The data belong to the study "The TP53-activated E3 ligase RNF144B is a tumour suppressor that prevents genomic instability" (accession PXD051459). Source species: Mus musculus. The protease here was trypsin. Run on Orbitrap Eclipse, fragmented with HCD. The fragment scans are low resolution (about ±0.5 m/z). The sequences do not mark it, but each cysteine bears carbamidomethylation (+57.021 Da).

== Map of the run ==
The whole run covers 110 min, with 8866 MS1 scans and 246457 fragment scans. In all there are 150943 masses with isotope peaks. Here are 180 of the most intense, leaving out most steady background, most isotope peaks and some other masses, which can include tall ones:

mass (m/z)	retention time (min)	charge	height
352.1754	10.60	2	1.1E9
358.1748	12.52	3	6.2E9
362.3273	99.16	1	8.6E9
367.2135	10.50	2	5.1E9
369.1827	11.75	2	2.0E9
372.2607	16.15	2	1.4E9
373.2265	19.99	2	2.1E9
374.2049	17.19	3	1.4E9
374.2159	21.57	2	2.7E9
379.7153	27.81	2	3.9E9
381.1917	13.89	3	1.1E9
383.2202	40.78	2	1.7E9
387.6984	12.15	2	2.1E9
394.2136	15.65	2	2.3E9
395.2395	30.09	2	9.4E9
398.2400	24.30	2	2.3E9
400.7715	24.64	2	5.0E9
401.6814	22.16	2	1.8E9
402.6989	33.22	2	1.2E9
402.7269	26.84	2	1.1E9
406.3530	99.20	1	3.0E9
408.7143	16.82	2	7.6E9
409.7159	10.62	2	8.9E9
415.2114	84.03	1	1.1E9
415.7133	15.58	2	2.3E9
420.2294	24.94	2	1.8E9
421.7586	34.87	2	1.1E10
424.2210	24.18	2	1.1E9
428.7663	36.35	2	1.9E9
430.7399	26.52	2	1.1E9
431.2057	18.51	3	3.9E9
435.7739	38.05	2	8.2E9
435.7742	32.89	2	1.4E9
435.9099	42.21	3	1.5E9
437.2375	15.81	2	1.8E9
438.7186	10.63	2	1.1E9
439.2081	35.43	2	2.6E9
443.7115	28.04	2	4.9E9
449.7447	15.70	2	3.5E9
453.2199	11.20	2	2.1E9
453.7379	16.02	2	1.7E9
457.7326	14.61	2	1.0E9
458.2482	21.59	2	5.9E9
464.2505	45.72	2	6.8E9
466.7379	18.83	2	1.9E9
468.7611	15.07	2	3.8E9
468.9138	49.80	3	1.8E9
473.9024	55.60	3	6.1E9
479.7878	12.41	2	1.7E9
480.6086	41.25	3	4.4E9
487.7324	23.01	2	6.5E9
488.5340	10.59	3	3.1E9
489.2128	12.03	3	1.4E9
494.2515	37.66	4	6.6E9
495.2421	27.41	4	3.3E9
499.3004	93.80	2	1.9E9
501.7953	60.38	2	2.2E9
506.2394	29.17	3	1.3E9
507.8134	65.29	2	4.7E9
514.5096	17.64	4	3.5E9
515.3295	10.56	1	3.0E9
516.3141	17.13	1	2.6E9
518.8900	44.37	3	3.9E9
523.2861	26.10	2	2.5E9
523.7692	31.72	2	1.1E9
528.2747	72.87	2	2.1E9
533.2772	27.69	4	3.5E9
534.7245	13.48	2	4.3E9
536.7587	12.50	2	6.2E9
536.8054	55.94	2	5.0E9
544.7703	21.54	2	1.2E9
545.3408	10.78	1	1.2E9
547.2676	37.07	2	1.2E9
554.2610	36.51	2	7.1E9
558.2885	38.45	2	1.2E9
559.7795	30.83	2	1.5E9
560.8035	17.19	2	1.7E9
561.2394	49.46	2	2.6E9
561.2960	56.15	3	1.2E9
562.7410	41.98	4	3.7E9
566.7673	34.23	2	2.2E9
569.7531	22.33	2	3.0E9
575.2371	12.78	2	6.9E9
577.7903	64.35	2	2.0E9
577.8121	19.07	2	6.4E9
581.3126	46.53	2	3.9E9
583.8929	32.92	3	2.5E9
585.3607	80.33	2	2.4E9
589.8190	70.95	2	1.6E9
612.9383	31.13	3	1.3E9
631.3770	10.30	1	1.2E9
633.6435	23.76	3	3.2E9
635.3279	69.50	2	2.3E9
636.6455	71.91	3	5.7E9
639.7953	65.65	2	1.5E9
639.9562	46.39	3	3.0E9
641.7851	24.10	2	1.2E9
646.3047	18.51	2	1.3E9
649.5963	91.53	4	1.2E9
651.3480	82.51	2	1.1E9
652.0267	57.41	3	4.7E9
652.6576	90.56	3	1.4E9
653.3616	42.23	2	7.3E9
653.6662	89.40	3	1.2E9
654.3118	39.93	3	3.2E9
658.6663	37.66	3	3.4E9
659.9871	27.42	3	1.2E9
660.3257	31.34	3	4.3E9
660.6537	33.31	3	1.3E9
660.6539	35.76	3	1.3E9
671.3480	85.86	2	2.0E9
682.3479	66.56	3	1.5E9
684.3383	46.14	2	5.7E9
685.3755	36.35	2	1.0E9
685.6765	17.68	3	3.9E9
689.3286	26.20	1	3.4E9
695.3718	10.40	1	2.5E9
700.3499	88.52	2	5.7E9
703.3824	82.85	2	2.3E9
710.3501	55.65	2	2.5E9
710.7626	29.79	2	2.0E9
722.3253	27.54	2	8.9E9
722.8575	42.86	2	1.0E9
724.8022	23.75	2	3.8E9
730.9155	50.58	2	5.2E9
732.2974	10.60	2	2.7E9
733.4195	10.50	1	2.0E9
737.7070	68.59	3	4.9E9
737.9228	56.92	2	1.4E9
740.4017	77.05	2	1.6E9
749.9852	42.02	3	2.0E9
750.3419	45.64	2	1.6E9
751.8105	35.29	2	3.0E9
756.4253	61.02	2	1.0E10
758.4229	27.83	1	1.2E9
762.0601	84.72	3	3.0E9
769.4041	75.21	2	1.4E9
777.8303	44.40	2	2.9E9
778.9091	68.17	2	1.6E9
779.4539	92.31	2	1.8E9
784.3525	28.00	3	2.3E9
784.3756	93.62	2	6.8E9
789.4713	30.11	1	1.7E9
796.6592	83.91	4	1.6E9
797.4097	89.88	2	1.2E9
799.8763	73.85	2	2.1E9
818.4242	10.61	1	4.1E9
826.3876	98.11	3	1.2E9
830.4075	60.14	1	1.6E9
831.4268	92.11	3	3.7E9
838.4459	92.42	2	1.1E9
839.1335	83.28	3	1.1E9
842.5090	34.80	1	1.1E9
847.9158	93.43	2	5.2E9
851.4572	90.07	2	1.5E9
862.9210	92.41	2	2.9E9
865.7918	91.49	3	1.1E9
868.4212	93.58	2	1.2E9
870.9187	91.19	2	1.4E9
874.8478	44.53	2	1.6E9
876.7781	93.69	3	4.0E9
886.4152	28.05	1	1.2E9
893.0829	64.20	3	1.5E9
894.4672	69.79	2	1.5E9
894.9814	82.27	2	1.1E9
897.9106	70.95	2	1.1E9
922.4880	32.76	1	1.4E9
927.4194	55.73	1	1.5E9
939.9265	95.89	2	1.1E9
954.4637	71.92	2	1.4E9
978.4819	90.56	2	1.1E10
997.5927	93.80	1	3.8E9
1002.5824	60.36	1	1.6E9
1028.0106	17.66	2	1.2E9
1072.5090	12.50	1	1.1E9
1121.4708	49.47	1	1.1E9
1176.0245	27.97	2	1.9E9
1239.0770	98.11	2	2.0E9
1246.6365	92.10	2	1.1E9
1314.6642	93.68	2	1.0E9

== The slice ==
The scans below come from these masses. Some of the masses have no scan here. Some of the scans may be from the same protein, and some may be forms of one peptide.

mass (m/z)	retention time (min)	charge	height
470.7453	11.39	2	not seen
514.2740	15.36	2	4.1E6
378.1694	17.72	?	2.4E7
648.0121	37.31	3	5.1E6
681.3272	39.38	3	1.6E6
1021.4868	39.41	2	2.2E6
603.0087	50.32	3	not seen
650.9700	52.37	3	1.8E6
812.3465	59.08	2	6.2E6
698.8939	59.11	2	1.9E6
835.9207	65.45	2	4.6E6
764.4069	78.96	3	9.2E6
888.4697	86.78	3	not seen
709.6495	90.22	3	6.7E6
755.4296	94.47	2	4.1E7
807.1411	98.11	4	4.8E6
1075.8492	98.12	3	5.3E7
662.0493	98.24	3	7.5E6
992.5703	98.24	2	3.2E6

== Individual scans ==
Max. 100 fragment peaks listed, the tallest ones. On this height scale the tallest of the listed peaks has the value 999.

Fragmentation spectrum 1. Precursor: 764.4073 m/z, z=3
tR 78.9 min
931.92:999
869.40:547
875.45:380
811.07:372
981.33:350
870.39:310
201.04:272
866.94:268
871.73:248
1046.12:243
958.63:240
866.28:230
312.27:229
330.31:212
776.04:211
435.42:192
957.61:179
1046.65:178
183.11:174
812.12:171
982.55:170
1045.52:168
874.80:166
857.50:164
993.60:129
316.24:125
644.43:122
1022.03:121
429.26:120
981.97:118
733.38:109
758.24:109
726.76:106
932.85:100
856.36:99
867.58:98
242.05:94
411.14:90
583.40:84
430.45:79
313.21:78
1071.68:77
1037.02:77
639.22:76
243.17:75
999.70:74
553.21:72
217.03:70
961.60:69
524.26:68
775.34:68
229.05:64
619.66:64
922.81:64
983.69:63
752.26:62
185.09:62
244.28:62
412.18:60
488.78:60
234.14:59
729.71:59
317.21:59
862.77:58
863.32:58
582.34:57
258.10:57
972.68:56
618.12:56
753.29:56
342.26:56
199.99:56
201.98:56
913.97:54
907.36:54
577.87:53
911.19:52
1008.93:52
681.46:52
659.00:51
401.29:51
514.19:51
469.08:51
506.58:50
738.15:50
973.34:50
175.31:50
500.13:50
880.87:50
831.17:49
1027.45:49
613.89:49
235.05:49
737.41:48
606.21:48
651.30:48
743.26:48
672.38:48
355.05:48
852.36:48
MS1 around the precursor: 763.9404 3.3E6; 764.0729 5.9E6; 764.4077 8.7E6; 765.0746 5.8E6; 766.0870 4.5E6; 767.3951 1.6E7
Proposed peptide: WGGAMVAEPQHKEKKGAIPTR
P(correct): 55%
Lower-ranked matches: none of these (45%)
Matched peaks: 1027.45 b10

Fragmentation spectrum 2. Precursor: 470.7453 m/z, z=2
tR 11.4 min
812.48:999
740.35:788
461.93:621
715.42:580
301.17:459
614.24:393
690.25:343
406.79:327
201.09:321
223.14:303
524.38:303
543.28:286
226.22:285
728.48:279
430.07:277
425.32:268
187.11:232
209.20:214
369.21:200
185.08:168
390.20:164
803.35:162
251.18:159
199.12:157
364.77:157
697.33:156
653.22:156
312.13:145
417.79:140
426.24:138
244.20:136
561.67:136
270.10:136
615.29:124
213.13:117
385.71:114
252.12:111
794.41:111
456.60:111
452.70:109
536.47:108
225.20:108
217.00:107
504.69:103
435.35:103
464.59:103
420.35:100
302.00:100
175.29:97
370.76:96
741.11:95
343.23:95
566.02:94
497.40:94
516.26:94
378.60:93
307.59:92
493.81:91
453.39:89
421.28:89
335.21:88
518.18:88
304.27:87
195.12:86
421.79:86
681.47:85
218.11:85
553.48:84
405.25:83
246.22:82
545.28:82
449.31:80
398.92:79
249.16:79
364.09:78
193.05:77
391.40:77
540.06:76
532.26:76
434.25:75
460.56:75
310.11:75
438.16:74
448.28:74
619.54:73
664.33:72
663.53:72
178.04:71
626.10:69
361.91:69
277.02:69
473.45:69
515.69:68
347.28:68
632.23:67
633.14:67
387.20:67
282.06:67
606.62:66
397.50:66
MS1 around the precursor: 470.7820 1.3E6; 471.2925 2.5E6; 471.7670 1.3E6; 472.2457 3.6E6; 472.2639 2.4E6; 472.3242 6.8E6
Proposed peptide: AESEVLHR
P(correct): 99%
Matched peaks: 740.35 y6, 461.93 precursor-H2O++, 201.09 b2, 524.38 y4, 425.32 y3, 653.22 y5, 312.13 y2, 270.10 b3-H2O, 175.29 y1, 516.26 b5

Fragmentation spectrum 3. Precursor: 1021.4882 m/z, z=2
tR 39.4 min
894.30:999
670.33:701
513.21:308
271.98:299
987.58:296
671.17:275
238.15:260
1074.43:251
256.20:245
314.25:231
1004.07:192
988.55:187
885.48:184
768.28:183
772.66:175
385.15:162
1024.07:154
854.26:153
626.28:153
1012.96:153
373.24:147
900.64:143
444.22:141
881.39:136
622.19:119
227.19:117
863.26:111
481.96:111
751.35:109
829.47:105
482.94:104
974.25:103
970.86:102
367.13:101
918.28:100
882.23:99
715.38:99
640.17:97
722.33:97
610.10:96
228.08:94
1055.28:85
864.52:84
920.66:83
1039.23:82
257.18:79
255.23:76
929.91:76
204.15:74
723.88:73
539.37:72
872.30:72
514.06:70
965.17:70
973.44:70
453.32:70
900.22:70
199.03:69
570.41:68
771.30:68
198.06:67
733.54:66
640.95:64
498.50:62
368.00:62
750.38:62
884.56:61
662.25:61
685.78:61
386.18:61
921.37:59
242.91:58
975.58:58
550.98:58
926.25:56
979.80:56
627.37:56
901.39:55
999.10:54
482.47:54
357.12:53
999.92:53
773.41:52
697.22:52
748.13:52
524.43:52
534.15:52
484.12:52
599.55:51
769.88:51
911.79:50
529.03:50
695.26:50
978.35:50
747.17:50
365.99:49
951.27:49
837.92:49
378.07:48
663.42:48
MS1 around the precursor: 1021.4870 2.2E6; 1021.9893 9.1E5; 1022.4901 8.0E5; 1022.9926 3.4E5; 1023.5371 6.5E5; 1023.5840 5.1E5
Proposed peptide: PSAPESAQLSSSETPEATPR
P(correct): 99%
Matched peaks: 894.30 y17++, 670.33 y6, 987.58 y9, 671.17 y6 isotope, 238.15 b3-H2O, 1074.43 y10, 256.20 b3, 988.55 y9 isotope, 768.28 b8, 373.24 y3, 444.22 y4, 881.39 b9, 622.19 b7-H2O, 751.35 b8-NH3, 882.23 b9 isotope, 640.17 b7, 771.30 y7, 750.38 b8-H2O

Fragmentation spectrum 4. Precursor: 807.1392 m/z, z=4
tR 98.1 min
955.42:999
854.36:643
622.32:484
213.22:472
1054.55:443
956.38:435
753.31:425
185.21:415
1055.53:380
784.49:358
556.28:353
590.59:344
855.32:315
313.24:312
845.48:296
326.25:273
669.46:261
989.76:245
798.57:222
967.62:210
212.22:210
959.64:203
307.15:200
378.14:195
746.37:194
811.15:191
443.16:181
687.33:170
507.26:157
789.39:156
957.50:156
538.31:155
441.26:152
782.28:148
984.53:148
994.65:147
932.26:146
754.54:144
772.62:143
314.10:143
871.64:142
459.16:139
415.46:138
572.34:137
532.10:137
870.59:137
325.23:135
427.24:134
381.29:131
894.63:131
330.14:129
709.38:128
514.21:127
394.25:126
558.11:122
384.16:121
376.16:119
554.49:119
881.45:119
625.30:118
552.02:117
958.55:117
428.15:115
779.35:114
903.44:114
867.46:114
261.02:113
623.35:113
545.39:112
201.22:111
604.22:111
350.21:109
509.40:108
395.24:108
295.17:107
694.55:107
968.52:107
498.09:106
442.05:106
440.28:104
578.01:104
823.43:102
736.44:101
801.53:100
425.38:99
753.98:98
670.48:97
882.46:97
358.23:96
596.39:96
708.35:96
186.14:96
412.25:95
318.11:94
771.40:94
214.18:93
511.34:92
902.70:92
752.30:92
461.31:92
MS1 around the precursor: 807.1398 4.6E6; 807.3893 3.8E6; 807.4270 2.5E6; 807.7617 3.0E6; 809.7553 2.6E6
Proposed peptide: VIITEIDPINALQAAMEGYEVTTMDEACK
P(correct): 99%
Matched peaks: 955.42 y8, 854.36 y7, 622.32 y5, 213.22 b2, 1054.55 y9, 956.38 y8 isotope, 753.31 y6, 185.21 a2, 784.49 b7, 556.28 b5, 855.32 y7 isotope, 326.25 b3, 669.46 b6, 967.62 y17++, 307.15 y2, 378.14 y3, 507.26 y4, 538.31 b5-H2O, 994.65 b9, 427.24 b4, 881.45 b8, 903.44 y16++, 623.35 y5 isotope, 604.22 y5-H2O, 670.48 b6 isotope

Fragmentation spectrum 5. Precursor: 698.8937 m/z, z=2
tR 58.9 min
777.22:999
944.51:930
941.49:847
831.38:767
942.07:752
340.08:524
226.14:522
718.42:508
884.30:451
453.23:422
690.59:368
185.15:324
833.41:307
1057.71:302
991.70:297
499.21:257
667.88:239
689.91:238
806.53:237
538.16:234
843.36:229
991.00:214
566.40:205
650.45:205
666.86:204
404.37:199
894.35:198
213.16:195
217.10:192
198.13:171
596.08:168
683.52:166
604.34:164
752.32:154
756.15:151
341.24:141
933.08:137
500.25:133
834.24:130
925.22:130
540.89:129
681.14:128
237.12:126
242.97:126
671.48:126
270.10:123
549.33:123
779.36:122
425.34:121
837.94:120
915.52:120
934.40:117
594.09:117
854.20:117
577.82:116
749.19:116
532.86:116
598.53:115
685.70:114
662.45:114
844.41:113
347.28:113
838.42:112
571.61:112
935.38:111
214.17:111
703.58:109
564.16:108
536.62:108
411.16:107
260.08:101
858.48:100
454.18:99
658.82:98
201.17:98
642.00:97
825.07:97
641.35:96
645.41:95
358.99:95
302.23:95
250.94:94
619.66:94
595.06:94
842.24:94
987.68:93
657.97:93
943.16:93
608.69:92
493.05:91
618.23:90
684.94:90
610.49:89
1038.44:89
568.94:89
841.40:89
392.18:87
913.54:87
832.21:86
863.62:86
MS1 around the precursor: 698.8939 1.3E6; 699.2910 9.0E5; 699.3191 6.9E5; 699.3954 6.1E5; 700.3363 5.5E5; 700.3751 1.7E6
Proposed peptide: PQNLLINAEGSIK
P(correct): 99%
Matched peaks: 944.51 y9, 831.38 y8, 340.08 b3, 226.14 b2, 718.42 y7, 453.23 b4, 1057.71 y10, 689.91 precursor-H2O++, 566.40 b5, 404.37 y4, 198.13 a2, 604.34 y6, 549.33 b5-NH3, 425.34 a4, 347.28 y3, 260.08 y2, 454.18 b4 isotope, 832.21 y8 isotope

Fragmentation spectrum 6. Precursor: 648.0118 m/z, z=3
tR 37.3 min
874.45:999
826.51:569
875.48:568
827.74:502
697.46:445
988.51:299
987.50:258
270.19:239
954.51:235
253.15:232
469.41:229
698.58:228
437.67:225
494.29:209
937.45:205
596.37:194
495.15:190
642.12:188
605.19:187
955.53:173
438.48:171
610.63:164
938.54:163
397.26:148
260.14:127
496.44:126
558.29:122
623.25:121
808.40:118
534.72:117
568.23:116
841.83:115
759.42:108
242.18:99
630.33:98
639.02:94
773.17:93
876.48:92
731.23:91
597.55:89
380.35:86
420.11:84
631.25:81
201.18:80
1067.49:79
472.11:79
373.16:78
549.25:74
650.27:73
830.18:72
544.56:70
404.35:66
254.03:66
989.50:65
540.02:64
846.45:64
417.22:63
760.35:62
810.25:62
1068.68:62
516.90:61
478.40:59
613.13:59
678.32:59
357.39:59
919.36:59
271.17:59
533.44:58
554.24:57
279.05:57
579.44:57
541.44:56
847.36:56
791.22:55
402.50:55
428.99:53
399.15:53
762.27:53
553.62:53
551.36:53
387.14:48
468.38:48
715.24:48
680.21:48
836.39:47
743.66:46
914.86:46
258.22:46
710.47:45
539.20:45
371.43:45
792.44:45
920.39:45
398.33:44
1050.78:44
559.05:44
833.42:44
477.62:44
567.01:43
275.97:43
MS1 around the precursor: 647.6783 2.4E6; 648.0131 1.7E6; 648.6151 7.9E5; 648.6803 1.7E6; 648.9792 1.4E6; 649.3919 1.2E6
Proposed peptide: LRPQTYDLQESNVHLK at M+1
P(correct): 90%
Matched peaks: 874.45 b7, 826.51 y7, 875.48 b7 isotope, 697.46 y6, 987.50 b8, 270.19 b2, 954.51 y8, 253.15 b2-NH3, 698.58 y6 isotope, 437.67 b7++, 494.29 b8++, 937.45 y8-NH3, 596.37 b5, 955.53 y8 isotope, 397.26 y3, 260.14 y2, 496.44 y4, 558.29 b9++ or y14+++, 808.40 y7-H2O, 534.72 y9++, 759.42 b6, 242.18 a2 or y2-H2O, 773.17 b13++, 597.55 b5 isotope, 380.35 b6++, 760.35 b6 isotope, 836.39 y14++, 398.33 y3 isotope

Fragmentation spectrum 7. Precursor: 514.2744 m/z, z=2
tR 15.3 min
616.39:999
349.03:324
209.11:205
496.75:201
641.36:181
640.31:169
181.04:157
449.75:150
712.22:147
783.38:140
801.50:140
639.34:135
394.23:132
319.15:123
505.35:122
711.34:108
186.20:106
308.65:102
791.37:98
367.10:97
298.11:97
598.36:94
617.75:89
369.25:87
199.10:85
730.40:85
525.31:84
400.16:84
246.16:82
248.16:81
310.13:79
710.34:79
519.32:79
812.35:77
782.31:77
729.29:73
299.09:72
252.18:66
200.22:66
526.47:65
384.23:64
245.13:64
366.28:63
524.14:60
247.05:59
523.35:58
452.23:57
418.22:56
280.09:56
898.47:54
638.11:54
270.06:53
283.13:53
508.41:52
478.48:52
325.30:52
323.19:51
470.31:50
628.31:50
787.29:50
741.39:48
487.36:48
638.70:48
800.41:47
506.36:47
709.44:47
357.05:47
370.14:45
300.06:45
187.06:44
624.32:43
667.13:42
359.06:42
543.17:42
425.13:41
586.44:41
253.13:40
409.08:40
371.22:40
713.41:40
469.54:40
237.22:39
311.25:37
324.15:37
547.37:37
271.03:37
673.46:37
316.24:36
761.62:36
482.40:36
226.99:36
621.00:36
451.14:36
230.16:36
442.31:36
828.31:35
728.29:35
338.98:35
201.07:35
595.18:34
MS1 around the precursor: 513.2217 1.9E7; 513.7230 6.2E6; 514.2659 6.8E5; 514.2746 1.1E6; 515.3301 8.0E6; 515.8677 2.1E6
Proposed peptide: EPANPTVATK
P(correct): 99%
Matched peaks: 616.39 y6, 209.11 b2-H2O, 449.75 y9++, 783.38 y8-H2O, 801.50 y8, 394.23 b4-H2O, 319.15 y3, 505.35 precursor-H2O++, 308.65 y6++, 298.11 b3, 598.36 y6-H2O, 199.10 a2, 730.40 y7, 400.16 y4-H2O, 248.16 y2, 519.32 y5, 384.23 a4, 418.22 y4, 280.09 b3-H2O, 898.47 y9, 270.06 a3, 709.44 b7, 230.16 y2-H2O

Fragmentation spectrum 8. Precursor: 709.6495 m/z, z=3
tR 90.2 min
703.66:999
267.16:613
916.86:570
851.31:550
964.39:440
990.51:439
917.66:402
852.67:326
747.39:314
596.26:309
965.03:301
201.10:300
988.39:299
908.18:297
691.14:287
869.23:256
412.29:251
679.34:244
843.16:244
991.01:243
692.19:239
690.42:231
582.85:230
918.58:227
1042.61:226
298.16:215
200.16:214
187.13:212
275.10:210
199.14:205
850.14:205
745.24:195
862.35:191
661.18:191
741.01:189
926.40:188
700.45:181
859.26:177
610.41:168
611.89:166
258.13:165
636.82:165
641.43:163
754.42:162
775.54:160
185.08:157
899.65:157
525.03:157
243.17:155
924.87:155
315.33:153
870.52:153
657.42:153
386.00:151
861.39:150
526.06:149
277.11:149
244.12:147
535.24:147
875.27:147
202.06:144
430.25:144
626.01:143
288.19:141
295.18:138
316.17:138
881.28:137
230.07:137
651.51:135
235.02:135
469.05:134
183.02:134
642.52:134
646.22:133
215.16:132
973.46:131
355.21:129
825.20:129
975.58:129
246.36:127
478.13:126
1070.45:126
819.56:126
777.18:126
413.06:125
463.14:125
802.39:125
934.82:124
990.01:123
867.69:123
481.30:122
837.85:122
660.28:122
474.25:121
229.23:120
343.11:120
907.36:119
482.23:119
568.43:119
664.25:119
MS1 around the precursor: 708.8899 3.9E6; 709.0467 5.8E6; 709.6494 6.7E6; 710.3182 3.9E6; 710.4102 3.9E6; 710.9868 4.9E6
Proposed peptide: FFDDLHCIDIGDMSWQK
P(correct): 99%
Matched peaks: 703.66 precursor-H2O+++, 267.16 a2, 916.86 y15++, 851.31 y7, 964.39 y8, 990.51 y16++, 679.34 y5, 275.10 y2, 745.24 y12++, 859.26 y14++, 525.03 b4 or b8++, 277.11 b2-H2O, 295.18 b2

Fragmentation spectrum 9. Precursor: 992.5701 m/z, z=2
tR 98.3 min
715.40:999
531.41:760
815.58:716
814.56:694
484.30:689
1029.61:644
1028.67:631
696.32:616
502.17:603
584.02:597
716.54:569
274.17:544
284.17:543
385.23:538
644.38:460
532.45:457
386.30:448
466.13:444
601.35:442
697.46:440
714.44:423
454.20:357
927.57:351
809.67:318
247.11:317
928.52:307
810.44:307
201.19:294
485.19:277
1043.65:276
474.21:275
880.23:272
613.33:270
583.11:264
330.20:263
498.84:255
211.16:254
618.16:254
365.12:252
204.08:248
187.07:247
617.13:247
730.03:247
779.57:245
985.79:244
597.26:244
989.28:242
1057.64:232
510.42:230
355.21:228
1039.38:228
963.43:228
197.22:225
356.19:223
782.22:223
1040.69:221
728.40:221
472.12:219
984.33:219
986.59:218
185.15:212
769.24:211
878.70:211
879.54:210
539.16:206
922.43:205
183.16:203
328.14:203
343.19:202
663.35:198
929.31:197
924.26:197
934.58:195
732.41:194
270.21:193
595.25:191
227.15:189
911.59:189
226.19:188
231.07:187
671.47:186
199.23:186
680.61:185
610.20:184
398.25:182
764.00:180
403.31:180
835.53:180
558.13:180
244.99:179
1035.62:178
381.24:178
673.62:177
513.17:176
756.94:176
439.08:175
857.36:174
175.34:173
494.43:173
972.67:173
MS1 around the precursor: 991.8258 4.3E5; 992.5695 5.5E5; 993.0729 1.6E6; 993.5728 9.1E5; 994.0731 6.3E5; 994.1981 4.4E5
Proposed peptide: TVETAVLIETLVALGAEVR
P(correct): 99%
Matched peaks: 715.40 y7, 531.41 y5, 814.56 y8, 484.30 b5-H2O, 1028.67 y10, 696.32 b7-H2O, 502.17 b5, 716.54 y7 isotope, 274.17 y2, 644.38 y6, 601.35 b6, 714.44 b7, 927.57 y9, 201.19 b2, 485.19 b5-H2O isotope, 474.21 y4 or a5, 330.20 b3, 1057.64 b10, 183.16 b2-H2O, 403.31 y3 or a4

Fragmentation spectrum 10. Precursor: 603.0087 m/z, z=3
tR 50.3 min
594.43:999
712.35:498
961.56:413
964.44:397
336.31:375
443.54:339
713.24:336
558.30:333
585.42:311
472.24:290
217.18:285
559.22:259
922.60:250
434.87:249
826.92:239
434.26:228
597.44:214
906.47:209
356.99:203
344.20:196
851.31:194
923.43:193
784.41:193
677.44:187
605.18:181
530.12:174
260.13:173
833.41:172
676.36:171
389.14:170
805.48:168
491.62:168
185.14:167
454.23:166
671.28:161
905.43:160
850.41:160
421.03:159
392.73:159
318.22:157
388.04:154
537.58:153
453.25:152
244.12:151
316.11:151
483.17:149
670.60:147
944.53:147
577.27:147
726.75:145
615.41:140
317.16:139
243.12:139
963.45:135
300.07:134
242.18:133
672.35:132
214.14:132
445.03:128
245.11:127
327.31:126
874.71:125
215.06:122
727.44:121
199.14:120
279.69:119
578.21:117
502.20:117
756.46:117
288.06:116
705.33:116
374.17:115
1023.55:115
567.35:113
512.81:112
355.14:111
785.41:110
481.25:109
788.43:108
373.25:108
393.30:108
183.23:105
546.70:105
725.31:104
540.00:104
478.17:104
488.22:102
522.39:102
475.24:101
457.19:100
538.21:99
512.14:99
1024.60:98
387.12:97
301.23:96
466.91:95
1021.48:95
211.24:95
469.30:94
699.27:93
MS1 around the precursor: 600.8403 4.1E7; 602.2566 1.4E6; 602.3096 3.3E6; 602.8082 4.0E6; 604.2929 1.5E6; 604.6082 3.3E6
Proposed peptide: RTYHILTPLPPEELK
P(correct): 99%
Matched peaks: 712.35 y6, 336.31 b5++, 443.54 b7++, 558.30 b4, 922.60 y8, 784.41 b6, 260.13 y2, 389.14 y3, 671.28 b5, 615.41 y5, 1023.55 y9, 785.41 b6 isotope

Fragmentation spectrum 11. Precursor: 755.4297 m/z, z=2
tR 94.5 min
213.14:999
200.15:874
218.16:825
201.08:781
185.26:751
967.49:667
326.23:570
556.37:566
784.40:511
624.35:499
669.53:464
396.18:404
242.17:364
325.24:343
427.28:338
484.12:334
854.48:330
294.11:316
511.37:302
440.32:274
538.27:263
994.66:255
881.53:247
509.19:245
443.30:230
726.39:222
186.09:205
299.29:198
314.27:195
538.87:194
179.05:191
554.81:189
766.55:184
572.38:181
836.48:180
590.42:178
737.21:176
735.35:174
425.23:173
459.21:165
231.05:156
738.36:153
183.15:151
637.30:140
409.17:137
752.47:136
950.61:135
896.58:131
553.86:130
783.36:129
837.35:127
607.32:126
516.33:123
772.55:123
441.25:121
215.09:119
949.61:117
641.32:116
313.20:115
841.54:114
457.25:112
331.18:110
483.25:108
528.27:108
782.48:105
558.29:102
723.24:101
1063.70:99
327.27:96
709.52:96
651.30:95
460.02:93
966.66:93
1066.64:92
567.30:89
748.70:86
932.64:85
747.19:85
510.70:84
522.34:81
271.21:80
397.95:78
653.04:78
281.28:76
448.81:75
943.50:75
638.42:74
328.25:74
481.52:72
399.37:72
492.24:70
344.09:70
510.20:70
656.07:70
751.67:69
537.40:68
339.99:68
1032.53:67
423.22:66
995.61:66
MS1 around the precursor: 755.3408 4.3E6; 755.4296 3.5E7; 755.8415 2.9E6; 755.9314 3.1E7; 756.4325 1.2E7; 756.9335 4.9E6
Compared with scan 4, this peptide measures about 1715.68 Da lighter. The peaks in common include scan 4's b2, b3, b4, b5, b6, b7, b8 and b9.
Proposed peptide: VIITEIDPINALQA
P(correct): 99%
Matched peaks: 213.14 b2, 200.15 y2-H2O, 218.16 y2, 185.26 a2, 326.23 b3, 556.37 b5, 784.40 b7, 669.53 b6, 427.28 b4, 538.27 b5-H2O, 994.66 b9, 881.53 b8, 726.39 y7, 766.55 b7-H2O, 516.33 y5, 313.20 y3-H2O, 841.54 y8, 331.18 y3, 399.37 a4, 995.61 b9 isotope

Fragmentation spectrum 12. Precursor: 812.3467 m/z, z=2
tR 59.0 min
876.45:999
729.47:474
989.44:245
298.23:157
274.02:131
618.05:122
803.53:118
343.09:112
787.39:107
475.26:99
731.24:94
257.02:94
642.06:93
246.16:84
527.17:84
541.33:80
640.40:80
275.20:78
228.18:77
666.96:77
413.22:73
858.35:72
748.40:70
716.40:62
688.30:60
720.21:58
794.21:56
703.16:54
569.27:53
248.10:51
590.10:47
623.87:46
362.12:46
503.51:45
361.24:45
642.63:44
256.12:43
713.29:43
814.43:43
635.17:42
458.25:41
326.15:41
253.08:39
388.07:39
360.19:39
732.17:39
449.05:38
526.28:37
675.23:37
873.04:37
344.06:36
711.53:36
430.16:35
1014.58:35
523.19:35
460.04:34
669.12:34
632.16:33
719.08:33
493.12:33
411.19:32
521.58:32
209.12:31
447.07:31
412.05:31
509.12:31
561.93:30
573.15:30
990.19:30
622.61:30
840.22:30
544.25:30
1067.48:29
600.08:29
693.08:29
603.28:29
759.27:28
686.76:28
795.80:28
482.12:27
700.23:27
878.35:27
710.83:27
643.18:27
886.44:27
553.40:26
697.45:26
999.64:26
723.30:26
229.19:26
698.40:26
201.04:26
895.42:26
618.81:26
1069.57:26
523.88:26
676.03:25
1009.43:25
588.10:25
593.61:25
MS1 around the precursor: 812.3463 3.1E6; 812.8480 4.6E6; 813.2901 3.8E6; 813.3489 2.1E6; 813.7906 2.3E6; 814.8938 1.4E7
Proposed peptide: WSSCNIFSTQDHAA
P(correct): 99%
Matched peaks: 876.45 y8, 729.47 y7, 989.44 y9, 298.23 y3, 274.02 b2, 803.53 precursor-H2O++, 343.09 b3-H2O, 731.24 b6-NH3, 246.16 a2, 541.33 y5, 413.22 y4, 748.40 b6, 361.24 b3, 256.12 b2-H2O, 732.17 b6-NH3 isotope, 895.42 b7

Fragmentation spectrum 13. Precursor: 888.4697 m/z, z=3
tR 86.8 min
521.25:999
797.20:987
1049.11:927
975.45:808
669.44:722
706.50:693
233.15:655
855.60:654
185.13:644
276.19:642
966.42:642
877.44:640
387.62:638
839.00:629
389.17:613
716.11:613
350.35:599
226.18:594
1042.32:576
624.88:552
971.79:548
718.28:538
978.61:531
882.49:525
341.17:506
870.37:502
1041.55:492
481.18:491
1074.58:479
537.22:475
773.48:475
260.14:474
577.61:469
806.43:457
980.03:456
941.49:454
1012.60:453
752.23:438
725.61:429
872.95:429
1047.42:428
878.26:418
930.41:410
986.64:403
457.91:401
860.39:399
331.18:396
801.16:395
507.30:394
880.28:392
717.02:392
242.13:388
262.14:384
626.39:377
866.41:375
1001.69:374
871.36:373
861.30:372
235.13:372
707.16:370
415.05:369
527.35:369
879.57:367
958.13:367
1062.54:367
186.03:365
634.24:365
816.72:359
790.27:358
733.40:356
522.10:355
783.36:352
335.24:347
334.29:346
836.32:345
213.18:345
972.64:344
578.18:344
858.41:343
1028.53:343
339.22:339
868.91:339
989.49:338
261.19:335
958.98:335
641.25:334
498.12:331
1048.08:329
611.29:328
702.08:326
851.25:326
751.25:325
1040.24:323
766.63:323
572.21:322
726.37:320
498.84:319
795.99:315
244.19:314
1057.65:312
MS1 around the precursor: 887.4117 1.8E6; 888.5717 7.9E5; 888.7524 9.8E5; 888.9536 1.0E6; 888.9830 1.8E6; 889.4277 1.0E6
Proposed peptide: VLHADVAPTHILYAVNASWVGLCR at M+1
P(correct): 99%
Matched peaks: 706.50 b7, 877.44 y7, 716.11 b13++, 350.35 b3, 882.49 precursor-H2O+++, 1041.55 b10, 878.26 y7 isotope, 801.16 b15++, 880.28 y15++, 1062.54 y9, 335.24 y2, 213.18 b2

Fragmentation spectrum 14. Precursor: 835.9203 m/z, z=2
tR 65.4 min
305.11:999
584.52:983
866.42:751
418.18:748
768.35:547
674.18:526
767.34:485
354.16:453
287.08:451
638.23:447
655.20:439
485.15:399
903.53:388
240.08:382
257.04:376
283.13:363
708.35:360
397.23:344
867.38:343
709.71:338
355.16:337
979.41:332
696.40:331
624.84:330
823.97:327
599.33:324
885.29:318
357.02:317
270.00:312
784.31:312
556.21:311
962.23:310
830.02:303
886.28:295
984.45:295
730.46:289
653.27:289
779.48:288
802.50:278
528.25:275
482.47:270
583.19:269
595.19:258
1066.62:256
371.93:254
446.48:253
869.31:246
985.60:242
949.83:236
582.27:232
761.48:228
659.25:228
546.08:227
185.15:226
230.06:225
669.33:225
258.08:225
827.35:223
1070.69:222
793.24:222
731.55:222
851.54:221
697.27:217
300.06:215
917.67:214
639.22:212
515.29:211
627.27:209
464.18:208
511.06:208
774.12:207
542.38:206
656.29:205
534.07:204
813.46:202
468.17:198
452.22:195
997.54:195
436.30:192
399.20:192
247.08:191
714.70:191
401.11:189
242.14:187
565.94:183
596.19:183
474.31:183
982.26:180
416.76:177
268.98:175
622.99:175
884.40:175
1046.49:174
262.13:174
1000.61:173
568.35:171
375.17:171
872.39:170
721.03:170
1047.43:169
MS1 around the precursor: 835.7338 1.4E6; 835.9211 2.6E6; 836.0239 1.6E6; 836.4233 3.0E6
Proposed peptide: unassigned

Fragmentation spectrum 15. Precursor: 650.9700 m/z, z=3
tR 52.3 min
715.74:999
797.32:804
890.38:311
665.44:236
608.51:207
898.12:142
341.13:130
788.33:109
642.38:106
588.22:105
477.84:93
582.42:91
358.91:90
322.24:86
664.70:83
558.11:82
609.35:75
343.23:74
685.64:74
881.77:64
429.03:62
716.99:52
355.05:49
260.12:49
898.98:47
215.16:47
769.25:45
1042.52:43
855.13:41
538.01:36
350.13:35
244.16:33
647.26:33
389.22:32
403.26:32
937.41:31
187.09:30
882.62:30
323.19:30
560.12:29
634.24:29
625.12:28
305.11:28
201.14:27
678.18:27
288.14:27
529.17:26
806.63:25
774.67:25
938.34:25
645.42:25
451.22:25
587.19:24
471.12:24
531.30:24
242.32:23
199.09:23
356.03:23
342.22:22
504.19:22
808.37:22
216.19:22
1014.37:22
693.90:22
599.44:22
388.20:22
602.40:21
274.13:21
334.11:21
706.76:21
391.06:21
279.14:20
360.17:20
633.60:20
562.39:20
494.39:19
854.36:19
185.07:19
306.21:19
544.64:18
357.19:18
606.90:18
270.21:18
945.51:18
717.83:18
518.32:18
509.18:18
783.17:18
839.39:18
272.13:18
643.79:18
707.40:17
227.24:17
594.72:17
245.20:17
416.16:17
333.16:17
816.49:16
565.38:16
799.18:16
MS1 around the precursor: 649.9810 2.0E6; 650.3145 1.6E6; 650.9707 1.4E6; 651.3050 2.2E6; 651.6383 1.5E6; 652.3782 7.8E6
Proposed peptide: ATWYTLTCPGDRPCPR
P(correct): 99%
Matched peaks: 715.74 y12++, 797.32 y13++, 890.38 y14++, 608.51 y10++, 341.13 b3-H2O, 788.33 y13-NH3++ or y13-H2O++, 477.84 y8++, 664.70 y11++, 558.11 y9++, 529.17 y4, 504.19 b4-H2O

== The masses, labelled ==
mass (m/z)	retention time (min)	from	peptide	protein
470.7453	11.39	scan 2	AESEVLHR	Nol9
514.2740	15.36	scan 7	EPANPTVATK	Cdk7
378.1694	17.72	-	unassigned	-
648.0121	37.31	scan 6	LRPQTYDLQESNVHLK at M+1	Septin8
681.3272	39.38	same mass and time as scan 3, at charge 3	PSAPESAQLSSSETPEATPR	Plekho2
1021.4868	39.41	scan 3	PSAPESAQLSSSETPEATPR	Plekho2
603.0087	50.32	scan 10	RTYHILTPLPPEELK	Nol9
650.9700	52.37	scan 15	ATWYTLTCPGDRPCPR	Rabepk
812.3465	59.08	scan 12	WSSCNIFSTQDHAA	Ahcy
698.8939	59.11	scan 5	PQNLLINAEGSIK	Cdk2
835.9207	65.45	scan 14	unassigned	-
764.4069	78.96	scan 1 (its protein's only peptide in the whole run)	WGGAMVAEPQHKEKKGAIPTR (uncertain)	Tet3, if the peptide is right (rests on one peptide)
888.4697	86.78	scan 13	VLHADVAPTHILYAVNASWVGLCR at M+1	Nol9
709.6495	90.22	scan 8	FFDDLHCIDIGDMSWQK	Rabepk
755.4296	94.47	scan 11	VIITEIDPINALQA	Ahcy
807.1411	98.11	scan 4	VIITEIDPINALQAAMEGYEVTTMDEACK	Ahcy
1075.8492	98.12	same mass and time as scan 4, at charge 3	VIITEIDPINALQAAMEGYEVTTMDEACK	Ahcy
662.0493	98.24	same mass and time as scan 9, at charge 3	TVETAVLIETLVALGAEVR	Ahcy
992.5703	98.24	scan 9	TVETAVLIETLVALGAEVR	Ahcy

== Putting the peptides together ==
- Scans 2, 10 and 13: 3 peptides of Polynucleotide 5'-hydroxyl-kinase NOL9 (Nol9, Q3TZX8). These scans cover residues 2-9, 576-599 and 636-650 of its 714 residues.
- Scans 4, 9, 11 and 12: 4 peptides of Adenosylhomocysteinase (Ahcy, P50247). These scans cover residues 57-89 and 239-267 of its 432 residues.
- Scans 8 and 15: 2 peptides of Rab9 effector protein with kelch motifs (Rabepk, Q8VCH5). These scans cover residues 24-39 and 224-240 of its 380 residues.